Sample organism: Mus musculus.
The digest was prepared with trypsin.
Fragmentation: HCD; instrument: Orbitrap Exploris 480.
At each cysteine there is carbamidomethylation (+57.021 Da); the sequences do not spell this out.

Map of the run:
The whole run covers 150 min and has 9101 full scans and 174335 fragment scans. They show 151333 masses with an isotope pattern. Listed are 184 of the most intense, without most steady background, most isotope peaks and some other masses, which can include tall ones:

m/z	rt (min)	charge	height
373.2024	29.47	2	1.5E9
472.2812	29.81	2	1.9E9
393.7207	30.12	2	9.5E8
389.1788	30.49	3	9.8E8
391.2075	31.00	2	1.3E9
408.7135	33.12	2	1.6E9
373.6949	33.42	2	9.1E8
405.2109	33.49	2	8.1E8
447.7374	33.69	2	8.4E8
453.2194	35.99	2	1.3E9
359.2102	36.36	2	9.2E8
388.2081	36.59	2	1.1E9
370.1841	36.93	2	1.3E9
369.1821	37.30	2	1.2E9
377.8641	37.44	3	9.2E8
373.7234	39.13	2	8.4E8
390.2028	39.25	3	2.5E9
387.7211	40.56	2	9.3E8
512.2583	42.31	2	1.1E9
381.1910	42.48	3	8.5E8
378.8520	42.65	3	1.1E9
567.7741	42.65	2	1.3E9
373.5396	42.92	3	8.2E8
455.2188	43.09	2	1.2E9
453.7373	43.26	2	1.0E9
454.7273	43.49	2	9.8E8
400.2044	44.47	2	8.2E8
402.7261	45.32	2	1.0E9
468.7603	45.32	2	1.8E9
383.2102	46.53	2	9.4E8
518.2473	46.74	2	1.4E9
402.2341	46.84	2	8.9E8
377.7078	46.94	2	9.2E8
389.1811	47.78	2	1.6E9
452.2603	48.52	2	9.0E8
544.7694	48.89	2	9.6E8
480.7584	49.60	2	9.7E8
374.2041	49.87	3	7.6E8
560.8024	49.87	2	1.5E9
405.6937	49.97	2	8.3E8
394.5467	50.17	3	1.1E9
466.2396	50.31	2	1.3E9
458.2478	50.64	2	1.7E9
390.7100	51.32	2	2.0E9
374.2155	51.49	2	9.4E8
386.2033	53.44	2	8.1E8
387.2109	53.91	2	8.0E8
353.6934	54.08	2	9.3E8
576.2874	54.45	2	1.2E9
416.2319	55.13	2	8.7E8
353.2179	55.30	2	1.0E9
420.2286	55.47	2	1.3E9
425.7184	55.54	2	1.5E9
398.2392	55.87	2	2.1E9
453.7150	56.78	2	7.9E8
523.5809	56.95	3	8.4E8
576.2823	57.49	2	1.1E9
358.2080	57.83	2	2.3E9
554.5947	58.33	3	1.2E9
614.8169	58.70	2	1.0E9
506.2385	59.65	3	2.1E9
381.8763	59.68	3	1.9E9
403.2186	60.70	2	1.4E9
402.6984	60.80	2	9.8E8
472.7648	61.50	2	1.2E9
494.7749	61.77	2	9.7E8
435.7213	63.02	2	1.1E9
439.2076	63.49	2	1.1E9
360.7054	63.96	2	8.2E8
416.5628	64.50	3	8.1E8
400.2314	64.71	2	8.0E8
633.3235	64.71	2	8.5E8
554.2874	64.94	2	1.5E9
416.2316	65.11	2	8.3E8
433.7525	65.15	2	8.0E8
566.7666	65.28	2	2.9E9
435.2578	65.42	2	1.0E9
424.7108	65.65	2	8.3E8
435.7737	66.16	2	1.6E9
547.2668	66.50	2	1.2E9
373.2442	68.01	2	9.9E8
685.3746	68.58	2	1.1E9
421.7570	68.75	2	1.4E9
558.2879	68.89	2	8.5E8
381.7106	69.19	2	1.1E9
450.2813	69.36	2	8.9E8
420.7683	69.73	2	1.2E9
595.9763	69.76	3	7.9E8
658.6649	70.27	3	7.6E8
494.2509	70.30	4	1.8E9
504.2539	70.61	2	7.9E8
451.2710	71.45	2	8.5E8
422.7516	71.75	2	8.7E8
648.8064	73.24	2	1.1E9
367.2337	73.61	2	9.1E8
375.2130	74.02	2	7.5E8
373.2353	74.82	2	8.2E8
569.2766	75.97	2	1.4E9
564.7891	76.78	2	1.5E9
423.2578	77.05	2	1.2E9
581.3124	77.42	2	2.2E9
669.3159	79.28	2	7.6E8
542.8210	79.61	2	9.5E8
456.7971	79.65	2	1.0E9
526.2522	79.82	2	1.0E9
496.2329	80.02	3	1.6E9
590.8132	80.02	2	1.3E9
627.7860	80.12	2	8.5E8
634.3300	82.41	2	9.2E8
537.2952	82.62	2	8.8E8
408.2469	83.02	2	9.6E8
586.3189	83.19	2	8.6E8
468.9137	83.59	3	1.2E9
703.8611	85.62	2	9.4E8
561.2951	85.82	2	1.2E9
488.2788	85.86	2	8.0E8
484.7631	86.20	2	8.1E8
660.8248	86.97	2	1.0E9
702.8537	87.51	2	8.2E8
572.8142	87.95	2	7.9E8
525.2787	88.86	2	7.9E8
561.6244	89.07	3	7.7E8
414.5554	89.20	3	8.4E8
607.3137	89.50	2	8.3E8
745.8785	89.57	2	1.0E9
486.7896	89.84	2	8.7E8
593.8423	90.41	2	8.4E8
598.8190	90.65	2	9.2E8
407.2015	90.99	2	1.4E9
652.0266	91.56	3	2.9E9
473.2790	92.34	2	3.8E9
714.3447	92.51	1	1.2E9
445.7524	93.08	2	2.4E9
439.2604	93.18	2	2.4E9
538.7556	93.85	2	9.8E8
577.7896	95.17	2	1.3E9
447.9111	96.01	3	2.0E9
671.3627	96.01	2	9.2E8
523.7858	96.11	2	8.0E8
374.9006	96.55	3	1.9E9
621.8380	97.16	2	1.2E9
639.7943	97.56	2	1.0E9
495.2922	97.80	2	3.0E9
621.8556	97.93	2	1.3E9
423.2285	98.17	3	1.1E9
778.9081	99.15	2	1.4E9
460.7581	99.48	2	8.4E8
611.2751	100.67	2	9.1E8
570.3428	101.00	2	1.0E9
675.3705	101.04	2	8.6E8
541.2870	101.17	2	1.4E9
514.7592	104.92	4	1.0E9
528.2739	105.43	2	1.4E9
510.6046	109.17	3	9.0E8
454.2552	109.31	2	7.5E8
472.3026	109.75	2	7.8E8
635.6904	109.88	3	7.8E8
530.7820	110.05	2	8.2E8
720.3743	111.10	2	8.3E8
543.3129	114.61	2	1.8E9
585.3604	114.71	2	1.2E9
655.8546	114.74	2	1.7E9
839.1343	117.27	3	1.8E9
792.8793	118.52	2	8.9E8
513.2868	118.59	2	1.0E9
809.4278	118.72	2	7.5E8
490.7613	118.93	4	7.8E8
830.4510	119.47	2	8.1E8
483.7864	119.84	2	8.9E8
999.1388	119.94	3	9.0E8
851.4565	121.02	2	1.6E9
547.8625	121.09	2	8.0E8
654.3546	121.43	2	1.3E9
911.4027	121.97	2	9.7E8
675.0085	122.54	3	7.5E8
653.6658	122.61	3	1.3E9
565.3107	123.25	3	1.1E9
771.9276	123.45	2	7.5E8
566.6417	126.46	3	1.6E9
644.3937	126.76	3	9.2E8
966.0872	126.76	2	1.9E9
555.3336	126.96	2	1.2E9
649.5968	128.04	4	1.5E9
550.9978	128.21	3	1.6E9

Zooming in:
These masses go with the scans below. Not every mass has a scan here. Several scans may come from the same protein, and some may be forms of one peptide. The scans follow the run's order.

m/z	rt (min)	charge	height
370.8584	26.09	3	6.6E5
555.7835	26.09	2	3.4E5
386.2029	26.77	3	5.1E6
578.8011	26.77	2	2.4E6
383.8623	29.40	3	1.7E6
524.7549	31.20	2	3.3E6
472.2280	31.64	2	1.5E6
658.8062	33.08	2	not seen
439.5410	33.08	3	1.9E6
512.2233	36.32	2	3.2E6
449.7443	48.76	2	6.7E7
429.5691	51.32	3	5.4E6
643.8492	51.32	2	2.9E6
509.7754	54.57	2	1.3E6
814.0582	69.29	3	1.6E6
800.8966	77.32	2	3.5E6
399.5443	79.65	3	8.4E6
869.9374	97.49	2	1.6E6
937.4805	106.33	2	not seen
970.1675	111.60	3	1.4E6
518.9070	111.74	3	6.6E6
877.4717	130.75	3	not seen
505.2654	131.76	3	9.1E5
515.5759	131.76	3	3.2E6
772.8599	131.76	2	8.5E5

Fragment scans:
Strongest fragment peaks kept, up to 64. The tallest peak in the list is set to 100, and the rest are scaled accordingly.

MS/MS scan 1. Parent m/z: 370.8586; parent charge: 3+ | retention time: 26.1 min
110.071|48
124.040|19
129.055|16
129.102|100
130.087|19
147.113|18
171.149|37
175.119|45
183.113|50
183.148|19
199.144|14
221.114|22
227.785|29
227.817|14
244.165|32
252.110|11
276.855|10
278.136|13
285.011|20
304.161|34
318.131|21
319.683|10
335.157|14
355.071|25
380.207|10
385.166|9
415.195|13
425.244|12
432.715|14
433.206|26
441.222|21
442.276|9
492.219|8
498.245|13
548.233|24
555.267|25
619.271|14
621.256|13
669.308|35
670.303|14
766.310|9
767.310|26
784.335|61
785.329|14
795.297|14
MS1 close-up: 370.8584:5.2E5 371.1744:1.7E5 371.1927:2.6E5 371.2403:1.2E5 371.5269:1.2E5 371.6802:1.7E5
Putative peptide: KVVDNGGHER
Match confidence: 0.99
Other contenders: none in contention
Marked peaks: imm(H) = 110.071, y1+ = 175.119, y3++ = 221.114, internal GGH = 252.110, y5++ = 278.136, y2+ = 304.161, y6++ = 335.157, b4-NH3+ = 425.244, y8-H2O++ = 433.206, y3+ = 441.222, y4+ = 498.245, y5+ = 555.267, y6+ = 669.308, y7-NH3+ = 767.310, y7+ = 784.335

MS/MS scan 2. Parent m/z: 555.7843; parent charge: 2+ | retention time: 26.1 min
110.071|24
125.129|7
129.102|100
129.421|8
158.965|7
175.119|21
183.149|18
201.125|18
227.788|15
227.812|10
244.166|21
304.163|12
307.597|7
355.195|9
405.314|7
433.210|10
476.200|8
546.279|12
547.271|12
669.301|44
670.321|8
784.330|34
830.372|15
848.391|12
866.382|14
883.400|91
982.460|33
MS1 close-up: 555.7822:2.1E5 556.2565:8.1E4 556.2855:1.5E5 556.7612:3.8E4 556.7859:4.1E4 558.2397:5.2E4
The same neutral mass as scan 1, at another charge and at about the same time. The peaks in common include that scan's y1+, y2+, y6+ and y7+.
Putative peptide: KVVDNGGHER
Match confidence: 0.99
Other contenders: none in contention
Marked peaks: imm(H) = 110.071, y1+ = 175.119, y2+ = 304.163, p-NH3++ = 547.271, y6+ = 669.301, y7+ = 784.330, y8-NH3+ = 866.382, y8+ = 883.400, y9+ = 982.460

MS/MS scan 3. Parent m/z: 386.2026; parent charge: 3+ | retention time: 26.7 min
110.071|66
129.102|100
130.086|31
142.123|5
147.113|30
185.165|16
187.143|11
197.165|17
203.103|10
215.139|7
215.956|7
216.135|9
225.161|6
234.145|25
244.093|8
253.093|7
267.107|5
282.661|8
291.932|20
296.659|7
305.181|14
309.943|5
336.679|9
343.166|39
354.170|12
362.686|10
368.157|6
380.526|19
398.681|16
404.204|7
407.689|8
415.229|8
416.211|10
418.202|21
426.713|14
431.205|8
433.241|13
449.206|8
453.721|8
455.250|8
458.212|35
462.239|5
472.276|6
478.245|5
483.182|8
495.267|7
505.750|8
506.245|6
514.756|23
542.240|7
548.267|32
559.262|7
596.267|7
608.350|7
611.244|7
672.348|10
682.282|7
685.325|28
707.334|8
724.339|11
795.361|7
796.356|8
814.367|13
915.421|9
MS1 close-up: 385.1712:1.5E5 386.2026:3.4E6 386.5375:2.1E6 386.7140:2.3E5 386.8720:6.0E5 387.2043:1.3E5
Putative peptide: KLTEHDQASK
Match confidence: 0.99
Other contenders: none in contention
Marked peaks: imm(H) = 110.071, y1-H2O+ = 129.102, y1-NH3+ = 130.086, y1+ = 147.113, internal LT-CO = 187.143, internal LT = 215.139, y2-H2O+ = 216.135, b2-NH3+ = 225.161, y2+ = 234.145, internal DQ = 244.093, internal HD = 253.093, internal EH = 267.107, b5-NH3++ = 296.659, y3+ = 305.181, y6++ = 343.166, b6-NH3++ = 354.170, b6++ = 362.686, internal TEH = 368.157, p-NH3+++ = 380.526, y7-H2O++ = 398.681, y7++ = 407.689, y4-H2O+ = 415.229, y4-NH3+ = 416.211, b7-NH3++ = 418.202, b7++ = 426.713, y4+ = 433.241, y8-H2O++ = 449.206, b8-NH3++ = 453.721, b4-NH3+ = 455.250, y8++ = 458.212, b8++ = 462.239, b4+ = 472.276, internal TEHD = 483.182, b9++ = 505.750, y9-NH3++ = 506.245, y9++ = 514.756, y5+ = 548.267, y6+ = 685.325, b6-NH3+ = 707.334, y7-H2O+ = 796.356, y7+ = 814.367, y8+ = 915.421

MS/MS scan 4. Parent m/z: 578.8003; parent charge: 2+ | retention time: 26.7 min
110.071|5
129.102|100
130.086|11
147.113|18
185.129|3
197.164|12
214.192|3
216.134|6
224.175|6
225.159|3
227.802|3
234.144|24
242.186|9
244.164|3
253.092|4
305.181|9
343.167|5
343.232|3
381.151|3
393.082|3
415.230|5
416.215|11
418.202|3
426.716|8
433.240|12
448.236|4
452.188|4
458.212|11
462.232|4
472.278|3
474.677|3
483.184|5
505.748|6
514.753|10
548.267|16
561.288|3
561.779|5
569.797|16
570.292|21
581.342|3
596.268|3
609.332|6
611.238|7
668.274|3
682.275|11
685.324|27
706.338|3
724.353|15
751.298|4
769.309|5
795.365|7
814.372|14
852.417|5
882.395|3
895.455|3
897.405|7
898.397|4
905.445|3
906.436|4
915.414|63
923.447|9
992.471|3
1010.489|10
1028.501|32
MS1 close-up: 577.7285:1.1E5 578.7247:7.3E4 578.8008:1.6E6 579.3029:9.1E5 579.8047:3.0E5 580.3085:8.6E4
Same neutral mass as scan 3, at another charge and at about the same time. Recurring here: that scan's y4+, y5+, y6+, y6++, y7+, y8+, y8++ and y9++.
Putative peptide: KLTEHDQASK
Match confidence: 0.99
Other contenders: none in contention
Marked peaks: imm(H) = 110.071, y1-H2O+ = 129.102, y1-NH3+ = 130.086, y1+ = 147.113, a2+ = 214.192, y2-H2O+ = 216.134, b2-H2O+ = 224.175, b2-NH3+ = 225.159, y2+ = 234.144, b2+ = 242.186, internal HD = 253.092, y3+ = 305.181, y6++ = 343.167, b3+ = 343.232, internal HDQ = 381.151, y4-H2O+ = 415.230, y4-NH3+ = 416.215, b7-NH3++ = 418.202, b7++ = 426.716, y4+ = 433.240, internal HDQA = 452.188, y8++ = 458.212, b8++ = 462.232, b4+ = 472.278, internal TEHD = 483.184, b9++ = 505.748, y9++ = 514.753, y5+ = 548.267, p-H2O++ = 569.797, p-NH3++ = 570.292, a5+ = 581.342, b5+ = 609.332, y6+ = 685.324, y7+ = 814.372, b7+ = 852.417, y8-H2O+ = 897.405, y8-NH3+ = 898.397, b8-H2O+ = 905.445, b8-NH3+ = 906.436, y8+ = 915.414, b9-H2O+ = 992.471, b9+ = 1010.489, y9+ = 1028.501

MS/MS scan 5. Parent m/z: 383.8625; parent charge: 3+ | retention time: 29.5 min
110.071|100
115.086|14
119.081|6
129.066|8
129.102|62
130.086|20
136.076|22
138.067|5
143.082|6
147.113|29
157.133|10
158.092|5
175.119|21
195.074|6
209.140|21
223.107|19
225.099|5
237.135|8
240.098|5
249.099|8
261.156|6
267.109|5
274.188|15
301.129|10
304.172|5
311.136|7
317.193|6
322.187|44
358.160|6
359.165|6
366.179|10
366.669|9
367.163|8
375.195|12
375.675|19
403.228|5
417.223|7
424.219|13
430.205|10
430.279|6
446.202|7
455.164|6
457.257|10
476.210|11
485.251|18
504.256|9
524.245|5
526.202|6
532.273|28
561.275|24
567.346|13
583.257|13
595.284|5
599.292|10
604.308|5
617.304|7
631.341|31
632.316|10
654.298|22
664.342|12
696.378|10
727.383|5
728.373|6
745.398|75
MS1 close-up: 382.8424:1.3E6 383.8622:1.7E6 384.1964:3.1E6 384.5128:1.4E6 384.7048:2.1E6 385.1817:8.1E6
Putative peptide: AASSHEHIAAR
Match confidence: 0.99
Other contenders: none in contention
Marked peaks: imm(H) = 110.071, a2+ = 115.086, b2+ = 143.082, y1-NH3+ = 158.092, y1+ = 175.119, y3+ = 317.193, internal HIA = 322.187, y7++ = 417.223, y4+ = 430.279, y9++ = 504.256, y6+ = 696.378

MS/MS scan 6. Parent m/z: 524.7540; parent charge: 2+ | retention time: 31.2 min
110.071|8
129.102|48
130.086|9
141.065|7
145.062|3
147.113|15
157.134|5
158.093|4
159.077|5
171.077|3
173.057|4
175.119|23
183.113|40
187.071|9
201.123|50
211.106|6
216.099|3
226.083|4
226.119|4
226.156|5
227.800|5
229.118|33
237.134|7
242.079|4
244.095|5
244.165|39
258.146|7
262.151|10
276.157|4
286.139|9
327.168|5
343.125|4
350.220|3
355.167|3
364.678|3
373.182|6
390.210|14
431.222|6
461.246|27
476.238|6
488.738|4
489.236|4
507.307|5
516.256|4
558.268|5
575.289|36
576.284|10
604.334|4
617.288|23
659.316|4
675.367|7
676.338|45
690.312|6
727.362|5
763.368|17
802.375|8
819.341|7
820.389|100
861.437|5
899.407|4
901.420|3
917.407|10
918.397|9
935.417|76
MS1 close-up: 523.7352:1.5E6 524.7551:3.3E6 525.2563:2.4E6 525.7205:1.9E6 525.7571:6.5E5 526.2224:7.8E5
Putative peptide: LDGSTNAQSR
Match confidence: 0.99
Other contenders: none in contention
Marked peaks: internal GS = 145.062, y1-NH3+ = 158.093, internal DG = 173.057, y1+ = 175.119, a2+ = 201.123, b2-H2O+ = 211.106, internal TN = 216.099, b2+ = 229.118, a3+ = 258.146, y2+ = 262.151, b3+ = 286.139, y3-NH3+ = 373.182, y3+ = 390.210, y4+ = 461.246, y5-NH3+ = 558.268, y5+ = 575.289, y6-NH3+ = 659.316, y6+ = 676.338, y7+ = 763.368, y8-H2O+ = 802.375, y8+ = 820.389, y9-H2O+ = 917.407, y9-NH3+ = 918.397, y9+ = 935.417

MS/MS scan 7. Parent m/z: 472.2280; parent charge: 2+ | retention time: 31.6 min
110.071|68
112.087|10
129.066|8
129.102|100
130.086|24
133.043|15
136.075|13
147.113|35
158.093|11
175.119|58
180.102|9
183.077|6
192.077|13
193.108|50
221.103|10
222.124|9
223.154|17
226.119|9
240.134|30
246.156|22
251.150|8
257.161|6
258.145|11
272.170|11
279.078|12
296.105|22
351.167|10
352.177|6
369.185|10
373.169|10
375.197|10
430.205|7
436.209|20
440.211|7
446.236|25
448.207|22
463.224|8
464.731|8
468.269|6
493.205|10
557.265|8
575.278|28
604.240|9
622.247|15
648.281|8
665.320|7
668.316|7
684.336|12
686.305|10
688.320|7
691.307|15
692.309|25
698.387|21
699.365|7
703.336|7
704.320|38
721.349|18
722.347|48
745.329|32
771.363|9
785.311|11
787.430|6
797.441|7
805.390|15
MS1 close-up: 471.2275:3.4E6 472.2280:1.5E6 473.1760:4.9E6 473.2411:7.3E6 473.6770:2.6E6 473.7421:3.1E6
Putative peptide: [Gln->pyro-Glu]-QKEEAEAR
Match confidence: 0.99
Other contenders: none in contention
Marked peaks: imm(R-NH3) = 112.087, y1-NH3+ = 158.093, y1+ = 175.119, b2-H2O+ = 222.124, b2+ = 240.134, y2+ = 246.156, b3-H2O+ = 351.167, y3+ = 375.197, y4+ = 446.236, p-H2O++ = 463.224, y5-H2O+ = 557.265, y5+ = 575.278, y6-H2O+ = 686.305, y6+ = 704.320

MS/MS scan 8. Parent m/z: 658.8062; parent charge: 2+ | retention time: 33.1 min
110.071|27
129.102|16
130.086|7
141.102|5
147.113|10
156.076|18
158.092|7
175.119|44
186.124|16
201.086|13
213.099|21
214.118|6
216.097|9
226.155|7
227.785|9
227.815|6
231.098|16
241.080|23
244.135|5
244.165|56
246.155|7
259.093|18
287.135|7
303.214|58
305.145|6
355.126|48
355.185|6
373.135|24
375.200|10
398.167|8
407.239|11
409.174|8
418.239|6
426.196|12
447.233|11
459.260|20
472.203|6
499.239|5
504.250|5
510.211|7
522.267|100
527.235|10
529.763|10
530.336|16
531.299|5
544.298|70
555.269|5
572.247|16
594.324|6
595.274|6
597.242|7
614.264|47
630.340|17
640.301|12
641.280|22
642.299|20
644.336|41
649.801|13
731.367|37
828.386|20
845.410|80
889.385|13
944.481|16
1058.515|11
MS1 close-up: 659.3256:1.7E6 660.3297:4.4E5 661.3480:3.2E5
Putative peptide: EENVNSPEDKR
Match confidence: 0.99
Other contenders: none in contention
Marked peaks: y1-NH3+ = 158.092, y1+ = 175.119, a2+ = 231.098, b2-H2O+ = 241.080, b2+ = 259.093, y2+ = 303.214, b3-H2O+ = 355.126, b3+ = 373.135, y3+ = 418.239, b4+ = 472.203, y9++ = 529.763, y5+ = 644.336, p-H2O++ = 649.801, y6+ = 731.367, y7-NH3+ = 828.386, y7+ = 845.410, y8+ = 944.481, y9+ = 1058.515

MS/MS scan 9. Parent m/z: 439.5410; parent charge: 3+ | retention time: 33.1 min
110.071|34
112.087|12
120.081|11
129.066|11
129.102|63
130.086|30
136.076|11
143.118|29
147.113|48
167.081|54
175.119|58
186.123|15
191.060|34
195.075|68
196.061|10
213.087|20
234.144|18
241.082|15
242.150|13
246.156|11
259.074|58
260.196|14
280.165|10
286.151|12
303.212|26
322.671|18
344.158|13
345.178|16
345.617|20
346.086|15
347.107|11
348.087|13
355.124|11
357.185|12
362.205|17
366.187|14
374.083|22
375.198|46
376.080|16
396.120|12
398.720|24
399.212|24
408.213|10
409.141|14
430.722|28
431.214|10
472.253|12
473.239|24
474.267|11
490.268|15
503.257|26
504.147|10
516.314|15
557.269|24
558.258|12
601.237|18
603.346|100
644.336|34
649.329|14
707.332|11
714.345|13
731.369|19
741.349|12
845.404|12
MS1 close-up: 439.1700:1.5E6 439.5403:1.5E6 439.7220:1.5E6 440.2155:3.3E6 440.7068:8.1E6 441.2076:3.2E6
Same neutral mass as scan 8, at another charge and at about the same time. Shared peaks include scan 8's y1+, y2+, y5+, y6+ and y7+.
Putative peptide: EENVNSPEDKR
Match confidence: 0.99
Other contenders: none in contention
Marked peaks: imm(R-NH3) = 112.087, y1+ = 175.119, b2-H2O+ = 241.082, y2+ = 303.212, y5++ = 322.671, b3-H2O+ = 355.124, y6-H2O++ = 357.185, y6++ = 366.187, y5+ = 644.336, y6-NH3+ = 714.345, y6+ = 731.369, y7+ = 845.404

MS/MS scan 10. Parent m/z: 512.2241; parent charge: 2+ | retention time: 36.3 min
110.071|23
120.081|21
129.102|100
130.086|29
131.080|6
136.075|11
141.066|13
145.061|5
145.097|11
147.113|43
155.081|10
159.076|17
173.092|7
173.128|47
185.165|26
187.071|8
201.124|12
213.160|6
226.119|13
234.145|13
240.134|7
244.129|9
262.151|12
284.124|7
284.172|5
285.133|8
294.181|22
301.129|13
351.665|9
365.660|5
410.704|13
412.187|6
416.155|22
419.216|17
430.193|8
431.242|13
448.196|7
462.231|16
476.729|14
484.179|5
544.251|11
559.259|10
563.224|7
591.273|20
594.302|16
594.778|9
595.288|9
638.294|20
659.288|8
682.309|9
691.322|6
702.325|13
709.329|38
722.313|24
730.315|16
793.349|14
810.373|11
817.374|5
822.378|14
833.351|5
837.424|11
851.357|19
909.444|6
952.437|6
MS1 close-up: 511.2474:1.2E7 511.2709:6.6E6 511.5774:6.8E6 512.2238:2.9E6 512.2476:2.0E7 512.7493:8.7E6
Putative peptide: ATEMEAESR
Match confidence: 0.90
Other contenders: none in contention
Marked peaks: a2+ = 145.097, b2-H2O+ = 155.081, b2+ = 173.092, y2+ = 262.151, b3-H2O+ = 284.124, y4+ = 462.231, y5+ = 591.273, y6+ = 722.313, y7-H2O+ = 833.351, y7+ = 851.357
Likely interfering peptide: ADKDYHFK/2 at m/z 512.25, with y1+ = 147.113, b2+ = 187.071, y2+ = 294.181, b4+ = 430.193, y3+ = 431.242, y4+ = 594.302, y5+ = 709.329, b6+ = 730.315, y6+ = 837.424

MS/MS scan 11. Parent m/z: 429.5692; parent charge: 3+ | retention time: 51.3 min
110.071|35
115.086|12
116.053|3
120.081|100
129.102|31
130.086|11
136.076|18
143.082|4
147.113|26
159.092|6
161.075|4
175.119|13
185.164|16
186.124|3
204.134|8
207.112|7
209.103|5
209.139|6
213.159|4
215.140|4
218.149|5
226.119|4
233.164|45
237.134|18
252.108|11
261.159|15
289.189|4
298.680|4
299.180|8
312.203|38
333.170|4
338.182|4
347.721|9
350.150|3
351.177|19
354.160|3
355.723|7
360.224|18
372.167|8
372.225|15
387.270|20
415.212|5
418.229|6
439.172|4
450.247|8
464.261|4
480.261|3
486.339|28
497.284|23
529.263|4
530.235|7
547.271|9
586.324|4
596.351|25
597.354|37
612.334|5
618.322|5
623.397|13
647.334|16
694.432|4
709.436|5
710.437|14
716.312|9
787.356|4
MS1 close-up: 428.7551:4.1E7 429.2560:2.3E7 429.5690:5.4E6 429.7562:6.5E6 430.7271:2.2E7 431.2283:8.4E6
Putative peptide: LKEQQLEEAAK
Match confidence: 0.90
Other contenders: none in contention
Marked peaks: y1-H2O+ = 129.102, y1-NH3+ = 130.086, y1+ = 147.113, y2+ = 218.149, y3+ = 289.189, y4+ = 418.229, y5-H2O+ = 529.263, y5+ = 547.271
Likely interfering peptide: YAHVVLR/2 at m/z 429.25, with y1+ = 175.119, b3+ = 372.167, y3+ = 387.270, y4+ = 486.339, y5+ = 623.397, y6+ = 694.432

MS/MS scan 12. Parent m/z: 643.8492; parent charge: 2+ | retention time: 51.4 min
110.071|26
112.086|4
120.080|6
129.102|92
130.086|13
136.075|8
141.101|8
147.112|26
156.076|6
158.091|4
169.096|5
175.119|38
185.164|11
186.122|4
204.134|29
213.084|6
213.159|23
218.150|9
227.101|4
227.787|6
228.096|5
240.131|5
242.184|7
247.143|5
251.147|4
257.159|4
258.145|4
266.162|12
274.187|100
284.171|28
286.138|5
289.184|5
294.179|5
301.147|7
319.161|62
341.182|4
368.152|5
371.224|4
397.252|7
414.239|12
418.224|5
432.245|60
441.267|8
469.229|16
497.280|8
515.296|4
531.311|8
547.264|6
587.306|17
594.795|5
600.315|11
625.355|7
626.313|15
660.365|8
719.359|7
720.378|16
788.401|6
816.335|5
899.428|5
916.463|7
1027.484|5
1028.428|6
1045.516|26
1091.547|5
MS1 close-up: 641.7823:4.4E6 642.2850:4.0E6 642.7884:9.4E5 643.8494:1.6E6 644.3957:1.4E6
The same neutral mass as scan 11, in a different charge state and at about the same time. Recurring here: scan 11's y1+, y2+, y3+, y4+ and y5+.
Putative peptide: LKEQQLEEAAK
Match confidence: 0.99
Other contenders: none in contention
Marked peaks: y1-H2O+ = 129.102, y1-NH3+ = 130.086, y1+ = 147.112, y2+ = 218.150, b2+ = 242.184, y3+ = 289.184, b3+ = 371.224, y4+ = 418.224, y5+ = 547.264, y10++ = 587.306, y6+ = 660.365, y7+ = 788.401, y8-NH3+ = 899.428, y8+ = 916.463, y9-H2O+ = 1027.484, y9+ = 1045.516

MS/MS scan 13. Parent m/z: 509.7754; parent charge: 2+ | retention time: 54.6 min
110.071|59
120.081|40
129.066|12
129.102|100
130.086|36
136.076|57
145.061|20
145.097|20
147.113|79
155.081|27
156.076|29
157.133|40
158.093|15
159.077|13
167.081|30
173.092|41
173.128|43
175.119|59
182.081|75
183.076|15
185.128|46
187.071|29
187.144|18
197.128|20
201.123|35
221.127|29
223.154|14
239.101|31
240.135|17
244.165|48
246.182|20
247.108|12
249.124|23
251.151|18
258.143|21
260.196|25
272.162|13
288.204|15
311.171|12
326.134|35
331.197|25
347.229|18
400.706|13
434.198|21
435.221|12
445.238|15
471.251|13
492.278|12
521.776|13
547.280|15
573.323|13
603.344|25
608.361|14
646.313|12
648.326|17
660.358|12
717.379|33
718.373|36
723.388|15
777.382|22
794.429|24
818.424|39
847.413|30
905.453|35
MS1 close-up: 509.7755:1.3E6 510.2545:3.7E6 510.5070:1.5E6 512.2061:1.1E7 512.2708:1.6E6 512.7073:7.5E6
Putative peptide: LSTGSELSPK
Match confidence: 0.99
Other contenders: none in contention
Marked peaks: y1-H2O+ = 129.102, y1-NH3+ = 130.086, y1+ = 147.113, a2+ = 173.128, b2+ = 201.123, y2+ = 244.165, y3+ = 331.197, y8-H2O++ = 400.706, y5+ = 573.323, y6+ = 660.358, y7+ = 717.379, y8+ = 818.424, y9+ = 905.453

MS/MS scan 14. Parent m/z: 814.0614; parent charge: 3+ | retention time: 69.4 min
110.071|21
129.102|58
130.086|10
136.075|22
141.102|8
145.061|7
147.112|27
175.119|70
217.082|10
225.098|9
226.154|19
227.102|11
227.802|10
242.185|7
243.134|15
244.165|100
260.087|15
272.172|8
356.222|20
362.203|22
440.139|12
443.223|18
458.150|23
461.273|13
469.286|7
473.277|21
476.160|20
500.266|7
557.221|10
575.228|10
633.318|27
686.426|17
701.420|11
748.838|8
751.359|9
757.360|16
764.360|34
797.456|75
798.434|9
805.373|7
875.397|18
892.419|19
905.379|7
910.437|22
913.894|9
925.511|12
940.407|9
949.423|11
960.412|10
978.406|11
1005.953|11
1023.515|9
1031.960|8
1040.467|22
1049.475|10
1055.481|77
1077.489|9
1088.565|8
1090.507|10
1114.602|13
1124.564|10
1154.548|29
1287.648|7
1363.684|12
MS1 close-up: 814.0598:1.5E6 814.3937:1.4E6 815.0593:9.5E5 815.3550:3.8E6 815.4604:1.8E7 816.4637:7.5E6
Putative peptide: KLEESCSGSVSSTYSHSALSVPK
Match confidence: 0.99
Other contenders: none in contention
Marked peaks: imm(H) = 110.071, y1-H2O+ = 129.102, y1-NH3+ = 130.086, imm(Y) = 136.075, y1+ = 147.112, y2-H2O+ = 226.154, b2+ = 242.185, y2+ = 244.165, b4+ = 500.266, y7+ = 701.420, b17-NH3++ = 905.379, b17++ = 913.894, y9+ = 925.511, b18-H2O++ = 940.407, b18++ = 949.423, b9-H2O+ = 960.412, b9+ = 978.406, b19++ = 1005.953, b20-H2O++ = 1040.467, b20++ = 1049.475, b10+ = 1077.489, y10+ = 1088.565, b21-NH3++ = 1090.507, y13+ = 1363.684

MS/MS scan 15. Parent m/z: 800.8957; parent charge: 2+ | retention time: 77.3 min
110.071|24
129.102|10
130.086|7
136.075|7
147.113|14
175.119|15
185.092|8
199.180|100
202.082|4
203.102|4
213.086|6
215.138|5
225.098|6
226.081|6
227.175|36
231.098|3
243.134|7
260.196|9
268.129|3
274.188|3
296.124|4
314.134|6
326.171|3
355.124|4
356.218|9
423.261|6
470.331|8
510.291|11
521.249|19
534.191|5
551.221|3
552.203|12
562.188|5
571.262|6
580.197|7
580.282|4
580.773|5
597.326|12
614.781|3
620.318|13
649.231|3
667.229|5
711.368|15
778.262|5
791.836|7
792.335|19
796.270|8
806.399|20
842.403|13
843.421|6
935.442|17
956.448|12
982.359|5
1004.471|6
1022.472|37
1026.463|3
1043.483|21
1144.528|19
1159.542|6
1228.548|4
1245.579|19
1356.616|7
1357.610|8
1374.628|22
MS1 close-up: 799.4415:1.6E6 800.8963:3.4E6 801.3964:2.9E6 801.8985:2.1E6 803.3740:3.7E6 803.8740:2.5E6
Putative peptide: LIETTSNMNSSYIK
Match confidence: 0.99
Other contenders: none in contention
Marked peaks: y1-H2O+ = 129.102, y1-NH3+ = 130.086, imm(Y) = 136.075, y1+ = 147.113, internal TT-H2O = 185.092, a2+ = 199.180, internal SN = 202.082, internal TT = 203.102, internal ET-H2O = 213.086, internal IE-CO = 215.138, b2+ = 227.175, internal ET = 231.098, internal IE = 243.134, y2+ = 260.196, b3+ = 356.218, y3+ = 423.261, y4+ = 510.291, y5+ = 597.326, y11-NH3++ = 614.781, y6+ = 711.368, y7+ = 842.403, y8+ = 956.448, b9+ = 1004.471, y9-NH3+ = 1026.463, y9+ = 1043.483, y10+ = 1144.528, y11-NH3+ = 1228.548, y11+ = 1245.579, y12-H2O+ = 1356.616, y12-H2O+ isotope = 1357.610, y12+ = 1374.628

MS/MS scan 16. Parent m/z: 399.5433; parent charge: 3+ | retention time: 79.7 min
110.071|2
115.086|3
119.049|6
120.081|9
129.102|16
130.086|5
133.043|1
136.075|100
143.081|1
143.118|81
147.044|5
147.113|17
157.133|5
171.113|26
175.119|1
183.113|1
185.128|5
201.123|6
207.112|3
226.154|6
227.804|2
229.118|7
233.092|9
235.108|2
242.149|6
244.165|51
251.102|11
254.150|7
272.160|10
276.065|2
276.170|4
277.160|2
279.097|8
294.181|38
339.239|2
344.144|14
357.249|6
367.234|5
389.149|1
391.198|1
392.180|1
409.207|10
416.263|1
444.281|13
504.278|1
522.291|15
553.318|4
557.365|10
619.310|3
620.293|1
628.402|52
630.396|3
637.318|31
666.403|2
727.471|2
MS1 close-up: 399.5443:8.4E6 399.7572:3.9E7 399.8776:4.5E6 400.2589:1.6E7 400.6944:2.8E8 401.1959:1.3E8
Putative peptide: AACDLLHQLR
Match confidence: 0.50
Other contenders: GIEGNSSGHLPK isolated at M+1, probability 0.20
More than one sequence is compatible with the scan.
Marked peaks, taking the likeliest candidate: imm(H) = 110.071, a2+ = 115.086, imm(C(cam)) = 133.043, b2+ = 143.081, y1+ = 175.119, y4++ = 277.160, y3+ = 416.263, y4+ = 553.318, y5+ = 666.403

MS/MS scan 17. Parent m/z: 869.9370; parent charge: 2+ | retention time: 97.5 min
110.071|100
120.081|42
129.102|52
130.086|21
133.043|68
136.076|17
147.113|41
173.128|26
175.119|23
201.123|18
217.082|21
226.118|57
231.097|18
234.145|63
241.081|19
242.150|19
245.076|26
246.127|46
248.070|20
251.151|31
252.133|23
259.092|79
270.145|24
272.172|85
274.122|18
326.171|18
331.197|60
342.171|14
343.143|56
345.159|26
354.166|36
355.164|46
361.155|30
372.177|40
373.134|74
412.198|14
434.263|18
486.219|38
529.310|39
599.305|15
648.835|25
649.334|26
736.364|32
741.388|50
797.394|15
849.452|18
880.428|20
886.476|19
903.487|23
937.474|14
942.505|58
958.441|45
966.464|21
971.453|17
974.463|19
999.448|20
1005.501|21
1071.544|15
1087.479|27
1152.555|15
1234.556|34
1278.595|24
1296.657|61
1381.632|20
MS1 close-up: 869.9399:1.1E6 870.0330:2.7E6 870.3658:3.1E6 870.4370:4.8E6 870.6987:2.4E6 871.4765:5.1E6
Putative peptide: EELAPQEPQWSLPSK
Match confidence: 0.99
Other contenders: none in contention
Marked peaks: y1-H2O+ = 129.102, y1-NH3+ = 130.086, y1+ = 147.113, a2+ = 231.097, y2+ = 234.145, b2-H2O+ = 241.081, b2+ = 259.092, y3+ = 331.197, b3-H2O+ = 354.166, internal PQE = 355.164, b3+ = 372.177, internal PQW = 412.198, y11++ = 648.835, y11++ isotope = 649.334, y8+ = 942.505, y9+ = 1071.544, y11+ = 1296.657

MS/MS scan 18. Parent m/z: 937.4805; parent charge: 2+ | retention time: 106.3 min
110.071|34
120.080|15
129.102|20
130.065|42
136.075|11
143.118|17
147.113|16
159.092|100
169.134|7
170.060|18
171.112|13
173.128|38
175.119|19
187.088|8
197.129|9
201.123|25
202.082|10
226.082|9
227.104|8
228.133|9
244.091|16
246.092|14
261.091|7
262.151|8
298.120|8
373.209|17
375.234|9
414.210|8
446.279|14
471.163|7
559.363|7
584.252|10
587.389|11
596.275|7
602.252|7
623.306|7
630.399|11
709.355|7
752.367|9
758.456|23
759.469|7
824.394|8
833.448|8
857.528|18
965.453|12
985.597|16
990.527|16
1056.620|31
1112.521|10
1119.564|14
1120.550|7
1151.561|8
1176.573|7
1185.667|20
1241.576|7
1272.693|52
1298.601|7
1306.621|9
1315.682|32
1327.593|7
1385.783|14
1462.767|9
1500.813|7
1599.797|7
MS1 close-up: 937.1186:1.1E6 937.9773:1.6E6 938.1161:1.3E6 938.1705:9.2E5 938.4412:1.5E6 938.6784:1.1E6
Putative peptide: ENMNLSEAQVQALALSR
Match confidence: 0.90
Other contenders: none in contention
Marked peaks: y1+ = 175.119, b2-H2O+ = 226.082, b2+ = 244.091, y2+ = 262.151, y3+ = 375.234, y4+ = 446.279, b4-H2O+ = 471.163, y5+ = 559.363, b5-H2O+ = 584.252, b5+ = 602.252, y6+ = 630.399, y7+ = 758.456, y8+ = 857.528, y9+ = 985.597, y10+ = 1056.620, y11+ = 1185.667, y12+ = 1272.693, b12-NH3+ = 1298.601, y13+ = 1385.783
Likely interfering peptide: SIMEECGGVHIHFPVEGSGSDTVVIR/3 at m/z 938.12, with b2+ = 201.123, y5+ = 587.389, y10+ = 990.527, y11+ = 1119.564, y14+ = 1462.767

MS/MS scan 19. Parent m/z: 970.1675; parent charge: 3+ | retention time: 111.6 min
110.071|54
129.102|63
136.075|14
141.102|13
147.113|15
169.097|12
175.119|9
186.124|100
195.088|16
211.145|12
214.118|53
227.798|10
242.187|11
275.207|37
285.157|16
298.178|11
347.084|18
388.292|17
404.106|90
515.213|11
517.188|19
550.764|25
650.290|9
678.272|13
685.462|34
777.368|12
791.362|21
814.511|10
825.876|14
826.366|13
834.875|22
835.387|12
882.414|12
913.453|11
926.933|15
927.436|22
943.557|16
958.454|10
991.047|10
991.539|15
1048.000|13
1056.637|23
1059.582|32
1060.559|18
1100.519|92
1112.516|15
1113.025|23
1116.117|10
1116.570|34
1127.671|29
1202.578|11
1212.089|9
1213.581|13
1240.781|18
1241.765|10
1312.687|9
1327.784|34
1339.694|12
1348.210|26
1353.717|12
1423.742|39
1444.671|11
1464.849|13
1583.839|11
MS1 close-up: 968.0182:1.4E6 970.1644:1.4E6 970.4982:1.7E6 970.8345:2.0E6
Putative peptide: NVADDYIHTAACLHSLALEEPTVIKK
Match confidence: 0.99
Other contenders: none in contention
Marked peaks: imm(H) = 110.071, y1-H2O+ = 129.102, imm(Y) = 136.075, y1+ = 147.113, a2+ = 186.124, b2+ = 214.118, internal IK = 242.187, y2+ = 275.207, b3+ = 285.157, internal PTV = 298.178, y3+ = 388.292, b5+ = 515.213, b10++ = 550.764, b6+ = 678.272, y6+ = 685.462, b7+ = 791.362, y7+ = 814.511, b15-H2O++ = 825.876, b15-NH3++ = 826.366, b15++ = 834.875, b16-H2O++ = 882.414, b17++ = 926.933, b17++ isotope = 927.436, y8+ = 943.557, y18++ = 991.047, b19++ = 1048.000, y9+ = 1056.637, y19++ = 1059.582, b10+ = 1100.519, b20++ = 1112.516, b20++ isotope = 1113.025, y20++ = 1116.117, y10+ = 1127.671, b22-H2O++ = 1202.578, y23++ = 1312.687, y12+ = 1327.784, y24-NH3++ = 1339.694, y24++ = 1348.210, b13+ = 1444.671, y13+ = 1464.849

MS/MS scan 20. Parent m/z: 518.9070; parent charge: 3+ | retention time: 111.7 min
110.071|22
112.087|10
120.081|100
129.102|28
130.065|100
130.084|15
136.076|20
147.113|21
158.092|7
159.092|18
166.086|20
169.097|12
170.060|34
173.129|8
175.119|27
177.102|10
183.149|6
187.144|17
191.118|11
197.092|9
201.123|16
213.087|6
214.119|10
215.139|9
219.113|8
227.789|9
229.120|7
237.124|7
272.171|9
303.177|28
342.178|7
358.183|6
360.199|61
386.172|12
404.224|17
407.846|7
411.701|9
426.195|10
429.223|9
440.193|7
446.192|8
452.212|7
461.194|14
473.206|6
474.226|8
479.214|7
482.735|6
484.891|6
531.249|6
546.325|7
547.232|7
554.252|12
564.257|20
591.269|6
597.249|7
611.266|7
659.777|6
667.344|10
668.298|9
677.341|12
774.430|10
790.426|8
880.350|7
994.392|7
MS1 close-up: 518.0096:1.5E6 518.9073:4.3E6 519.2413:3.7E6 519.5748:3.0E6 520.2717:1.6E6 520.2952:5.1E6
Putative peptide: not identified

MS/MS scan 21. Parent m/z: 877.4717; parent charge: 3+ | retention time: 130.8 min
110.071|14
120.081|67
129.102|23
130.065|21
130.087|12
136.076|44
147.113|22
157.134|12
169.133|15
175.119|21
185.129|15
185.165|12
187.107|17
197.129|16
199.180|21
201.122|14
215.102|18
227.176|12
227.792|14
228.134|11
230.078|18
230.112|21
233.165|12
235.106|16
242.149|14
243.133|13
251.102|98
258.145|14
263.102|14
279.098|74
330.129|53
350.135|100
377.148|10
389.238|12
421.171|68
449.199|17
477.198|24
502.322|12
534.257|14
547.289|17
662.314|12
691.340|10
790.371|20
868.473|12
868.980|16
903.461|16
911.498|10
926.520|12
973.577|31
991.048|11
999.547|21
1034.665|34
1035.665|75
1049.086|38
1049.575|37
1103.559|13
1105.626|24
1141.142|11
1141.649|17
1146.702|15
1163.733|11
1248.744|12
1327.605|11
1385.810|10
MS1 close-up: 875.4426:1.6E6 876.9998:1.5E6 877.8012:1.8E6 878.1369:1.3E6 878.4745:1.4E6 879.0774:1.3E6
Putative peptide: DYAAIVEQNLQHFKPVFQLLEK
Match confidence: 0.99
Other contenders: none in contention
Marked peaks: imm(H) = 110.071, imm(F) = 120.081, y1-H2O+ = 129.102, y1-NH3+ = 130.087, imm(Y) = 136.076, y1+ = 147.113, internal AI-CO = 157.134, internal PV-CO = 169.133, internal AI = 185.129, internal PV = 197.129, internal LL-CO = 199.180, internal LL = 227.176, internal NL = 228.134, internal YA = 235.106, internal LQ = 242.149, internal LE = 243.133, a2+ = 251.102, y2-H2O+ = 258.145, b2+ = 279.098, b3+ = 350.135, y3+ = 389.238, b4+ = 421.171, y4+ = 502.322, b5+ = 534.257, y15-NH3++ = 926.520, y8+ = 973.577, y16-NH3++ = 991.048, y16++ = 999.547, y17++ = 1049.086, y18++ = 1105.626, y19++ = 1141.142, y19++ isotope = 1141.649, y10+ = 1248.744, y11+ = 1385.810

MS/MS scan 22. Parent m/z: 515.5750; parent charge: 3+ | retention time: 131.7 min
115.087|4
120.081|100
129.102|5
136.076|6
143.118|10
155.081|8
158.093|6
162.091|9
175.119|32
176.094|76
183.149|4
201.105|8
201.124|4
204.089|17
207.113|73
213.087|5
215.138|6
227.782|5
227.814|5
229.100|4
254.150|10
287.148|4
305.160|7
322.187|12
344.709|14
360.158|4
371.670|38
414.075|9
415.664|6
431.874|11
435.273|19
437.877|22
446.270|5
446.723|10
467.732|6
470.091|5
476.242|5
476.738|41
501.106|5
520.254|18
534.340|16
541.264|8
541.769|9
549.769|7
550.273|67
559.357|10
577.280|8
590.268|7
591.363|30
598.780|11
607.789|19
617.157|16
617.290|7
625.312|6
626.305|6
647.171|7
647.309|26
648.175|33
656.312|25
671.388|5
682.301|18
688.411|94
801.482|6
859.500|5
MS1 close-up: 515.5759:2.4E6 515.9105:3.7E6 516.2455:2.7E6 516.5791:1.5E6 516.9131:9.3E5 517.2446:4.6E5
Putative peptide: SFPDFPIPGVLFR with an iron(III) ion in place of three protons (+52.911 Da) (unlocalised)
Match confidence: 0.90
Other contenders: none in contention
Marked peaks: imm(F) = 120.081, y1-NH3+ = 158.093, y1+ = 175.119, a2+ = 207.113, internal PGV = 254.150, y2-NH3+ = 305.160, y2+ = 322.187, y6++ = 344.709, y3+ = 435.273, y4+ = 534.340, y5+ = 591.363, y10-NH3++ = 598.780, b5+ = 647.171, y6-NH3+ = 671.388, y6+ = 688.411

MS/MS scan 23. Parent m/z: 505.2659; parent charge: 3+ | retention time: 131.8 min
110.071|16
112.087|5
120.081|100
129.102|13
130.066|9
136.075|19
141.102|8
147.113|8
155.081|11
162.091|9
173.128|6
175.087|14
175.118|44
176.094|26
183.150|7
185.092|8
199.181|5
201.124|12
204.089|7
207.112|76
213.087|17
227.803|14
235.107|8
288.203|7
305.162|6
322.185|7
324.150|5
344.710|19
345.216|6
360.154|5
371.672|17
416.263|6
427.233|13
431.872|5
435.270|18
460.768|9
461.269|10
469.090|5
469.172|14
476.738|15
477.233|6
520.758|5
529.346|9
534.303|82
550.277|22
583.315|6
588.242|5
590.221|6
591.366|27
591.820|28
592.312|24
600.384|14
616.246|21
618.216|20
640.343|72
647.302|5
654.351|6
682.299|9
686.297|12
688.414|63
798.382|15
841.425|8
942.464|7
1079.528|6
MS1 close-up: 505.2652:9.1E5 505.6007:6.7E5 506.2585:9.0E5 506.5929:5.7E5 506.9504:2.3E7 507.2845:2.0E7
Compared with scan 22, the neutral mass is about 30.93 Da lighter. The peaks in common include scan 22's y1+, y2+, y3+, y5+, y6+ and y6++. Shifted by that mass: that scan's b5+ to 616.246.
Putative peptide: SFPDFPIPGVLFR plus a sodium ion in place of a proton (+21.982 Da), site not determined
Match confidence: 0.90
Other contenders: none in contention
Marked peaks: imm(R-NH3) = 112.087, imm(F) = 120.081, internal PG = 155.081, y1+ = 175.118, a2+ = 207.112, b2+ = 235.107, y2-NH3+ = 305.162, y2+ = 322.185, y6++ = 344.710, y11+++ = 427.233, y3+ = 435.270, b4+ = 469.172, y10-NH3++ = 583.315, a5+ = 588.242, y5+ = 591.366, y10++ = 591.820, b5+ = 616.246, y11++ = 640.343, y6+ = 688.414, b10+ = 1079.528

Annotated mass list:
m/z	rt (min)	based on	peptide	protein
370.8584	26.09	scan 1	KVVDNGGHER	Atrx
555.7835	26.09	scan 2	KVVDNGGHER	Atrx
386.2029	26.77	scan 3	KLTEHDQASK	Numa1
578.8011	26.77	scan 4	KLTEHDQASK	Numa1
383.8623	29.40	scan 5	AASSHEHIAAR	Dse
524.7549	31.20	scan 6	LDGSTNAQSR	Atrx
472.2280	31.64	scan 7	[Gln->pyro-Glu]-QKEEAEAR	Map7d1
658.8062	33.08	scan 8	EENVNSPEDKR	Atrx
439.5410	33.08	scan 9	EENVNSPEDKR	Atrx
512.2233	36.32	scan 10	ATEMEAESR	Numa1
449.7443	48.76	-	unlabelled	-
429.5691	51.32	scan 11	LKEQQLEEAAK	Numa1
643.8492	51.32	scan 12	LKEQQLEEAAK	Numa1
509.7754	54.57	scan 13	LSTGSELSPK	Map7d1
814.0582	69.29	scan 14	KLEESCSGSVSSTYSHSALSVPK	Atrx
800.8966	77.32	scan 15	LIETTSNMNSSYIK	Atrx
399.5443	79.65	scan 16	AACDLLHQLR (only a guess)	Aprt, if the peptide is right
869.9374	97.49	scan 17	EELAPQEPQWSLPSK	Map7d1
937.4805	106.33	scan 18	ENMNLSEAQVQALALSR	Atrx
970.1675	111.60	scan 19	NVADDYIHTAACLHSLALEEPTVIKK	Snx5
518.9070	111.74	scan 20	unlabelled	-
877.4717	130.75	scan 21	DYAAIVEQNLQHFKPVFQLLEK	Dse
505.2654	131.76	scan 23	SFPDFPIPGVLFR + a sodium ion in place of a proton (+21.982 Da) (site open)	Aprt
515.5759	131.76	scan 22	SFPDFPIPGVLFR with an iron(III) ion in place of three protons (+52.911 Da) (unlocalised)	Aprt
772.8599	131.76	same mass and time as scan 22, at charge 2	SFPDFPIPGVLFR + an iron(III) ion in place of three protons (+52.911 Da) (site open)	Aprt

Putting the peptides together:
- Scans 1, 2, 6, 8, 9, 14, 15 and 18: 6 peptides of Transcriptional regulator ATRX (Atrx, Q61687). These scans cover residues 329-351, 360-373, 837-846, 907-917, 2069-2078 and 2343-2359 of its 2476 residues.
- Scans 3, 4, 10, 11 and 12: 3 peptides of Nuclear mitotic apparatus protein 1 (Numa1, E9Q7G0). These scans cover residues 556-566, 730-738 and 1539-1548 of its 2094 residues.
- Scans 5 and 21: 2 peptides of Dermatan-sulfate epimerase (Dse, Q8BLI4). These scans cover residues 60-70 and 737-758 of its 958 residues.
- Scans 7, 13 and 17: 3 peptides of MAP7 domain-containing protein 1 (Map7d1, A2AJI0). These scans cover residues 453-462, 681-688 and 769-783 of its 846 residues.